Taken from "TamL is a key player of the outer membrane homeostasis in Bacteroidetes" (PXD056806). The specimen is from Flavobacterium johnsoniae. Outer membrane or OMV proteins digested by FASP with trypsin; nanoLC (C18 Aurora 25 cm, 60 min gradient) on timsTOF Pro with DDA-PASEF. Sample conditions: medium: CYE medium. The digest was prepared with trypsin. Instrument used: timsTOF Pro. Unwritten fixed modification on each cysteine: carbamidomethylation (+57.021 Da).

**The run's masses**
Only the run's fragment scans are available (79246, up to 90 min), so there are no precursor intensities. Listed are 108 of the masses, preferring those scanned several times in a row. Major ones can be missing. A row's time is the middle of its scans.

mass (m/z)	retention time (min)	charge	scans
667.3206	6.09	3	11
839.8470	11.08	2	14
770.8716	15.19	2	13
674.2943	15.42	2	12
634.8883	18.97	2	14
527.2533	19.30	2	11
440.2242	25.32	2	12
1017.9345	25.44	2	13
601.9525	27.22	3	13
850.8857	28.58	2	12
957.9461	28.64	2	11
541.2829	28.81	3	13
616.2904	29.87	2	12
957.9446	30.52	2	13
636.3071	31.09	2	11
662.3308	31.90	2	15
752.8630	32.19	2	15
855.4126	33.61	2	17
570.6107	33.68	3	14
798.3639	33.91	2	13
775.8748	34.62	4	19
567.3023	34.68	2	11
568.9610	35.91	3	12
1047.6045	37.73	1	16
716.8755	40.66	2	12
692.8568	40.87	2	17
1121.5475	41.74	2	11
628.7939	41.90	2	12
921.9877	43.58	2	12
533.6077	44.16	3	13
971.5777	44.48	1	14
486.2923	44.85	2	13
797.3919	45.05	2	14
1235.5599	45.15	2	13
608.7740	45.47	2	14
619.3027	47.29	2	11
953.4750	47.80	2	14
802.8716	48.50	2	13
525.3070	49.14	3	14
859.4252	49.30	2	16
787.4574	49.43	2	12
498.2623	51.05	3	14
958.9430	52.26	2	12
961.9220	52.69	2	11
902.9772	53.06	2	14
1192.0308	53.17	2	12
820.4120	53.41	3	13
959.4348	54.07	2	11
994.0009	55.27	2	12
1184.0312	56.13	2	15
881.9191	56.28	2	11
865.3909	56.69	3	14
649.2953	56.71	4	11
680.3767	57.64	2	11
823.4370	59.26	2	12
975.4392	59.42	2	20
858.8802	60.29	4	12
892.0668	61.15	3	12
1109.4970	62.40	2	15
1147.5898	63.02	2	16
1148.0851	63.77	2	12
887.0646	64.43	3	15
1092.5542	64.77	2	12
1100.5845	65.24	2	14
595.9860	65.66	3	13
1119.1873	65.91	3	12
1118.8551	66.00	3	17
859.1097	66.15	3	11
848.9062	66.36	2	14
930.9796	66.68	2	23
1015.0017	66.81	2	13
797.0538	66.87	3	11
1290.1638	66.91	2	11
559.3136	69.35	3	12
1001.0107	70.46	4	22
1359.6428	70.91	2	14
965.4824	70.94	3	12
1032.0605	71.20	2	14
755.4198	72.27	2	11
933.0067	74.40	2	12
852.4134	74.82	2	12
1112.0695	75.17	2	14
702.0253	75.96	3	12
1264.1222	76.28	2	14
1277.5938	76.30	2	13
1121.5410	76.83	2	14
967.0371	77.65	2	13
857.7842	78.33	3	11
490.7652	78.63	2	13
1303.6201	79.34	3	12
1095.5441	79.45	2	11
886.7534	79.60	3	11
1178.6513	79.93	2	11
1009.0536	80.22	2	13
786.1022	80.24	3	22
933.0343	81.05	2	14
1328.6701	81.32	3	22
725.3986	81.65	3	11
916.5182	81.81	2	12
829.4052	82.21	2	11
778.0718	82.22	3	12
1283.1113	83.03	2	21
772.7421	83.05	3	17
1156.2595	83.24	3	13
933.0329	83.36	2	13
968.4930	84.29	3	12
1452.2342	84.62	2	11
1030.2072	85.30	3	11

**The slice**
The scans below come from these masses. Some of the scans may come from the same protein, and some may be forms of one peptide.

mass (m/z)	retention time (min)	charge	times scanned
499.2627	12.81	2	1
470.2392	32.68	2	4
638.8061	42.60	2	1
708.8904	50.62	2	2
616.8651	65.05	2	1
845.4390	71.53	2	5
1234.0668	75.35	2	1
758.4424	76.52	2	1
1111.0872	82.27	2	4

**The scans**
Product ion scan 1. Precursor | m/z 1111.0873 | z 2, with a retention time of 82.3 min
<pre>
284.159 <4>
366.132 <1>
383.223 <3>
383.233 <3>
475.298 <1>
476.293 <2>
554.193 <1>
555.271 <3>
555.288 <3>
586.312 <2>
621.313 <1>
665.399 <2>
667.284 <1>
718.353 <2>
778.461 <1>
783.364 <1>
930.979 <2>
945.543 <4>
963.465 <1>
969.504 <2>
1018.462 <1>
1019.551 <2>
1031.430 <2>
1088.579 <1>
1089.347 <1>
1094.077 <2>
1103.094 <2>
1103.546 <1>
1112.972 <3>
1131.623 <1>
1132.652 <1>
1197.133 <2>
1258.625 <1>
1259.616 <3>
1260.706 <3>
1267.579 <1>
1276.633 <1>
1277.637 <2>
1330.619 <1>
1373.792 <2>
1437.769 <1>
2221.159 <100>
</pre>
Candidates, best first:
1. SPVVGDYMLQSVPLNFLVDK: good
From: Alkyl hydroperoxide reductase/ Thiol specific antioxidant/ Mal allergen (Fjoh_3383, A5FEG4)
Peak assignments: 284.159 is b3 | 383.233 is b4 | 555.271 is b6 | 718.353 is b7 | 945.543 is y8 | 969.504 is y17^2 | 1131.623 is y10 | 1258.625 is b12-H2O | 1259.616 is b12-NH3 | 1276.633 is b12 | 1277.637 is b12 isotope | 2221.159 is p

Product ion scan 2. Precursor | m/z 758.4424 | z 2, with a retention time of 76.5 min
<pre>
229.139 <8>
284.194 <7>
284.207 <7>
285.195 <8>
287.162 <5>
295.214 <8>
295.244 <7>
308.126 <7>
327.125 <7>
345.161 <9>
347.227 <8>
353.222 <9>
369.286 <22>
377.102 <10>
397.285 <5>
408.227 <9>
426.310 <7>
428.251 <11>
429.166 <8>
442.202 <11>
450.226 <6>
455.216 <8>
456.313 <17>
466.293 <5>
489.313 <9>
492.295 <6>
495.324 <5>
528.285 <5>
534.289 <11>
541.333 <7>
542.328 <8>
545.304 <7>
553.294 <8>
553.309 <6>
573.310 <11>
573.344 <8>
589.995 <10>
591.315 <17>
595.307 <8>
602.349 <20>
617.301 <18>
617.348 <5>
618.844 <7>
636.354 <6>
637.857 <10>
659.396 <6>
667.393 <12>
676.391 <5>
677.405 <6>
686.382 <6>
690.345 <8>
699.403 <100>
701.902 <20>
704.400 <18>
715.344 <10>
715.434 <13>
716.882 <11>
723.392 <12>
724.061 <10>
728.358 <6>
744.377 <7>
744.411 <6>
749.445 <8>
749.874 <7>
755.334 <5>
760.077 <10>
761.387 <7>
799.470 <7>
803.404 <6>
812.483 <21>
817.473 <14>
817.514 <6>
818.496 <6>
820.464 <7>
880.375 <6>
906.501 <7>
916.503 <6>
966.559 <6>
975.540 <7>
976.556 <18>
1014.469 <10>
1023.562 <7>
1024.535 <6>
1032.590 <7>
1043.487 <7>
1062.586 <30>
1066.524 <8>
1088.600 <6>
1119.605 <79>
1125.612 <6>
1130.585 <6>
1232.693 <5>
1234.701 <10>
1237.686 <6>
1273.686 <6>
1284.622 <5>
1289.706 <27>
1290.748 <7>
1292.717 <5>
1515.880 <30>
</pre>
Candidates, best first:
1. IIGIGSYIPNLEVK: firm
From: Beta-ketoacyl-acyl-carrier-protein synthase I (Fjoh_0446, A5FMT1)
Peak assignments: 284.194 is b3 | 308.126 is int(GSY) | 369.286 is a4 | 397.285 is b4 | 541.333 is b6 | 553.294 is int(PNLEV) | 602.349 is y5 | 636.354 is y12-H2O^2 | 686.382 is b7-H2O | 699.403 is y6 | 701.902 is y13^2 | 704.400 is b7 | 749.445 is p-H2O^2 | 799.470 is b8-H2O | 812.483 is y7 | 817.473 is b8 | 975.540 is y8 | 1062.586 is y9 | 1119.605 is y10 | 1232.693 is y11 | 1289.706 is y12 | 1515.880 is p

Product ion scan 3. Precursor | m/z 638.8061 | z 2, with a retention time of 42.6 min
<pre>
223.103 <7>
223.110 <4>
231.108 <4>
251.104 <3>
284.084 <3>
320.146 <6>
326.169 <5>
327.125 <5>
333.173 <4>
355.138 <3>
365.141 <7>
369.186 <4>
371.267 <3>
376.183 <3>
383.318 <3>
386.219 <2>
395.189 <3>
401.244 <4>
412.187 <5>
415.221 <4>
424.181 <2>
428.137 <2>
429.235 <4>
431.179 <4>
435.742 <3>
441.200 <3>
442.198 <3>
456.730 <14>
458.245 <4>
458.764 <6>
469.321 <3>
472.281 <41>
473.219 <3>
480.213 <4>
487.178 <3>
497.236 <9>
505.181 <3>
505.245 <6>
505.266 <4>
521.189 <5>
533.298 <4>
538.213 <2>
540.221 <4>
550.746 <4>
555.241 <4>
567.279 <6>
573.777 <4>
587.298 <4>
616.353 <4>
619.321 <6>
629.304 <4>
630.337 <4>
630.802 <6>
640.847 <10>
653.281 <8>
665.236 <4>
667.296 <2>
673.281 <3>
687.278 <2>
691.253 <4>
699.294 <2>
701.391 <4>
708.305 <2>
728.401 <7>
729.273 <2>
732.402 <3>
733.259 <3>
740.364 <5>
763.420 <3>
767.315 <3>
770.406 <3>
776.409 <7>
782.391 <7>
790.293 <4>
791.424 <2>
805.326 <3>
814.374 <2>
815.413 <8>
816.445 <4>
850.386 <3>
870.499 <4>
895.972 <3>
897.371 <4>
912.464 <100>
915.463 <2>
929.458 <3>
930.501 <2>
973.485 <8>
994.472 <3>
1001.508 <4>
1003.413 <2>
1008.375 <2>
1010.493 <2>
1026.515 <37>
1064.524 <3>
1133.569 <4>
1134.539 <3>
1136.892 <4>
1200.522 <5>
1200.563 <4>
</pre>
Candidates, best first:
1. SYNPDLDPDIK: firm
From: Beta-ketoacyl-acyl-carrier-protein synthase I (Fjoh_0446, A5FMT1)
Peak assignments: 223.110 is a2 | 251.104 is b2 | 326.169 is int(PDL) | 365.141 is b3 | 456.730 is y8^2 | 472.281 is y4 | 505.245 is y9-NH3^2 | 587.298 is y5 | 673.281 is b6-NH3 | 805.326 is b7 | 815.413 is y7 | 912.464 is y8 | 1026.515 is y9

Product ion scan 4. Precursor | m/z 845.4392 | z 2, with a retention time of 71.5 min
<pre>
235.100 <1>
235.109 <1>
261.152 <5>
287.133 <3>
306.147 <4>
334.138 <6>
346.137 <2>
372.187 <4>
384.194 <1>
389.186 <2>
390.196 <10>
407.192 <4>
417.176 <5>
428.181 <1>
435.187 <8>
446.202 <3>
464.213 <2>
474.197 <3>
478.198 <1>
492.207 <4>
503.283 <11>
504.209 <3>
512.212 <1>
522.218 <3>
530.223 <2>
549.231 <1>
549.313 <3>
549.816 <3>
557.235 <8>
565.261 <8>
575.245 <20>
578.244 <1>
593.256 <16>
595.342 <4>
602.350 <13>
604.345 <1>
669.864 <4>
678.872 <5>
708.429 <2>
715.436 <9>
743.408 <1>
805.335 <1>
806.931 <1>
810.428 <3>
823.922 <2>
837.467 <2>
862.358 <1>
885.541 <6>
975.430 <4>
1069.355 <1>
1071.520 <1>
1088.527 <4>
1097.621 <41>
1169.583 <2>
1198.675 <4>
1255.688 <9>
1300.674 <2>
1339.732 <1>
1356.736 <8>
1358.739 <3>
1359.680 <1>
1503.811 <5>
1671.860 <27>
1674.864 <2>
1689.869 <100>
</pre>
Candidates, best first:
1. (ac)-GFSNVEALDLVLQDK: good
From: Hydrophobic/amphiphilic exporter-1, HAE1 family (SAMN05444388_10756, A0A1M5QJ32)
Peak assignments: 306.147 is a3 | 334.138 is b3 | 372.187 is y3-H2O | 390.196 is y3 | 503.283 is y4 | 530.223 is b5-NH3 | 602.350 is y5 | 669.864 is y12-H2O^2 | 678.872 is y12^2 | 715.436 is y6 | 975.430 is b9 | 1088.527 is b10 | 1169.583 is b11-H2O | 1300.674 is b12 | 1356.736 is y12 | 1689.869 is p
Probably co-isolated: ANFTGTPDGLIVIENK (2+, m/z 844.95): 885.541 is y8 | 1097.621 is y10 | 1255.688 is y12 | 1503.811 is y14

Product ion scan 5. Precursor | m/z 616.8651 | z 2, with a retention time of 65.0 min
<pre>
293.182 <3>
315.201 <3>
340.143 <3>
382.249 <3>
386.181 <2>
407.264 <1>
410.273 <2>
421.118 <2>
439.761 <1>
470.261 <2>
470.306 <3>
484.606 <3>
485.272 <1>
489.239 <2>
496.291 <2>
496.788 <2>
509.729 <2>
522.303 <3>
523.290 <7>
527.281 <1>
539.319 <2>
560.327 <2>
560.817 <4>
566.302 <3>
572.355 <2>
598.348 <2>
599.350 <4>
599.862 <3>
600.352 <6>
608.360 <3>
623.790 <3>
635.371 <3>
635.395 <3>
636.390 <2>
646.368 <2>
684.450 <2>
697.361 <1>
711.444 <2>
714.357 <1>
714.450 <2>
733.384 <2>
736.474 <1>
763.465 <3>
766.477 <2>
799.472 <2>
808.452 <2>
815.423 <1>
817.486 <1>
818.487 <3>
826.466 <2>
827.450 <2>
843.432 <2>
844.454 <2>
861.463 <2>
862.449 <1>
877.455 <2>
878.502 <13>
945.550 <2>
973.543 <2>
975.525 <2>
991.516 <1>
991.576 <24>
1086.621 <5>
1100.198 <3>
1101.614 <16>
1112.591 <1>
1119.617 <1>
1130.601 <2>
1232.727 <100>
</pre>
Candidates, best first: no reliable match

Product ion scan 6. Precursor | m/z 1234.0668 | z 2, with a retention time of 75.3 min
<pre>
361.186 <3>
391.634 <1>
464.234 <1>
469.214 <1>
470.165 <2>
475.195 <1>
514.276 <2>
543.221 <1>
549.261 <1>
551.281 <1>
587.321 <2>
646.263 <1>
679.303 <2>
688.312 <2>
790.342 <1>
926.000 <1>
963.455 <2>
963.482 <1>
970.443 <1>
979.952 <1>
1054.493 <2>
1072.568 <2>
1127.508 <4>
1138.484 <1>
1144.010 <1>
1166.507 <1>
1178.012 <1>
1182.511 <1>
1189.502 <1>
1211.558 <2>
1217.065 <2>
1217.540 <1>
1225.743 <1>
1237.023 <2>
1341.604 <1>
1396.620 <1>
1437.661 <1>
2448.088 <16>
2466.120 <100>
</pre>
Candidates, best first: unassigned

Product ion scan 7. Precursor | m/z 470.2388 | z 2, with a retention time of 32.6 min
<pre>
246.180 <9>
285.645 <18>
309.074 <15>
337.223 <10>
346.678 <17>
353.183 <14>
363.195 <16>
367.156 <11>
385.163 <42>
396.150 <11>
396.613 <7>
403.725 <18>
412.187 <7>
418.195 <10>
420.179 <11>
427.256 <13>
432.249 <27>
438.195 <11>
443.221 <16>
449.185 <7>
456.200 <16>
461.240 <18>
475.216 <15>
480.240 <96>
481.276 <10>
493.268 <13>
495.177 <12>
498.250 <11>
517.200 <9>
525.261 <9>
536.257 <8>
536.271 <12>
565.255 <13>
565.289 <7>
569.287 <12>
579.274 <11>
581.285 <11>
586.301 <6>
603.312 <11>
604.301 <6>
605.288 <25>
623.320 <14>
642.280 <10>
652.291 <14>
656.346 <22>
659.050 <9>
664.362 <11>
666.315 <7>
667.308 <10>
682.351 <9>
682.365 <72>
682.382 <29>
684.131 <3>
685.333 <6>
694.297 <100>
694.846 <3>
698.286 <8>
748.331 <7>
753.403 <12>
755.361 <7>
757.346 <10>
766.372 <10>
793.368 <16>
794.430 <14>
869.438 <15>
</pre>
Candidates, best first: none found

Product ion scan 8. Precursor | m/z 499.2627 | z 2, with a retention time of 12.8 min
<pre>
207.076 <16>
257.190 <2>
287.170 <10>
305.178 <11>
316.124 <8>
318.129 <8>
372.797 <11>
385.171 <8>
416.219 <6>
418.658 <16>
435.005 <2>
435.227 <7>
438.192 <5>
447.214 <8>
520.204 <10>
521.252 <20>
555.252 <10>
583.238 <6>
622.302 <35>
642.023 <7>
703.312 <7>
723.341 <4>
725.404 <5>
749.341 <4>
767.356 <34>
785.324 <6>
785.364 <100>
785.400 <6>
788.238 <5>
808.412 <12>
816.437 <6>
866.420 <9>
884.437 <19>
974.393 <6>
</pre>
Candidates, best first:
1. IVYTSETGK: firm
From: Uncharacterized protein (Fjoh_0411, A5FMX9)
Peak assignments: 287.170 is y3-H2O | 305.178 is y3 | 318.129 is int(TSE) | 416.219 is y4-H2O | 521.252 is y5 | 622.302 is y6 | 767.356 is y7-H2O | 785.364 is y7 | 866.420 is y8-H2O | 884.437 is y8

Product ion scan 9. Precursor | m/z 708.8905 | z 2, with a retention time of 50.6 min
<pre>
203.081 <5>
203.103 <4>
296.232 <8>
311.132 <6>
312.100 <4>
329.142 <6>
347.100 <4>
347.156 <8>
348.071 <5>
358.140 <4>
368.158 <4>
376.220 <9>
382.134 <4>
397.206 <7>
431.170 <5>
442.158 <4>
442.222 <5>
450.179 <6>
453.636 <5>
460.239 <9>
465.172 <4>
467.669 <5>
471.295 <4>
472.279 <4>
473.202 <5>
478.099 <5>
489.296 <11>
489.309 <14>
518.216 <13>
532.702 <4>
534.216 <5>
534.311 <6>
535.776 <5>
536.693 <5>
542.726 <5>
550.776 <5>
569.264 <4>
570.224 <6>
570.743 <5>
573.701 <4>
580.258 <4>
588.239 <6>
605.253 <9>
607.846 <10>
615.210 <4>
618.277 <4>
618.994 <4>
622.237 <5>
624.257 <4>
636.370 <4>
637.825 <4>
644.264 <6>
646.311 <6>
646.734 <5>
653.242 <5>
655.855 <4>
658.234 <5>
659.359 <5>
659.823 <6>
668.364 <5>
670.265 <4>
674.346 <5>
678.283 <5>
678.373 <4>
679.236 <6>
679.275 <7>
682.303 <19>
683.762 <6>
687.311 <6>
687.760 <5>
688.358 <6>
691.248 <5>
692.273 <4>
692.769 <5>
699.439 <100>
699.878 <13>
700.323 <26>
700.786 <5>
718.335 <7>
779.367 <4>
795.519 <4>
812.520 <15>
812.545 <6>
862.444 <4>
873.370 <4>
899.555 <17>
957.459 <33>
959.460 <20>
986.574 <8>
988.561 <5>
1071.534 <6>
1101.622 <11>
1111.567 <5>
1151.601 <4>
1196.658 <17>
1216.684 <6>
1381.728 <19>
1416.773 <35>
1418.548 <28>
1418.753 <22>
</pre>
Candidates, best first:
1. TTNNSSIPILQTK: firm
From: Acyltransferase 3 (Fjoh_4804, A5FAG1)
Peak assignments: 203.103 is b2 | 376.220 is y3 | 471.295 is y4-H2O | 472.279 is y4-NH3 | 489.309 is y4 | 518.216 is b5 | 605.253 is b6 | 607.846 is y11^2 | 699.439 is y6 | 699.878 is p-H2O^2 | 700.323 is b7-H2O | 718.335 is b7 | 812.520 is y7 | 899.555 is y8 | 986.574 is y9 | 1151.601 is b11-H2O | 1196.658 is y11-H2O | 1416.773 is p

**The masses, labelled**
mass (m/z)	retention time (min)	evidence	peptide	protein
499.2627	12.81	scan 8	IVYTSETGK	Uncharacterized protein (A5FMX9)
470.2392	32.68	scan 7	unknown	-
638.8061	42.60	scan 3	SYNPDLDPDIK	Beta-ketoacyl-acyl-carrier-protein synthase I (A5FMT1)
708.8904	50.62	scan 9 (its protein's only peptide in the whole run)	TTNNSSIPILQTK	Acyltransferase 3 (A5FAG1) (rests on one peptide)
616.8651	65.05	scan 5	unknown	-
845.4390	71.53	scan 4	(ac)-GFSNVEALDLVLQDK	Hydrophobic/amphiphilic exporter-1, HAE1 family (A0A1M5QJ32)
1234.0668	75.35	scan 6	unknown	-
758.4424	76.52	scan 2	IIGIGSYIPNLEVK	Beta-ketoacyl-acyl-carrier-protein synthase I (A5FMT1)
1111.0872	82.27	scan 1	SPVVGDYMLQSVPLNFLVDK	Alkyl hydroperoxide reductase/ Thiol specific antioxidant/ Mal allergen (A5FEG4)

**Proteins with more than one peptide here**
- Scans 2 and 3: 2 peptides of Beta-ketoacyl-acyl-carrier-protein synthase I (Fjoh_0446, A5FMT1). These scans cover residues 5-18 and 218-228 of its 352 residues.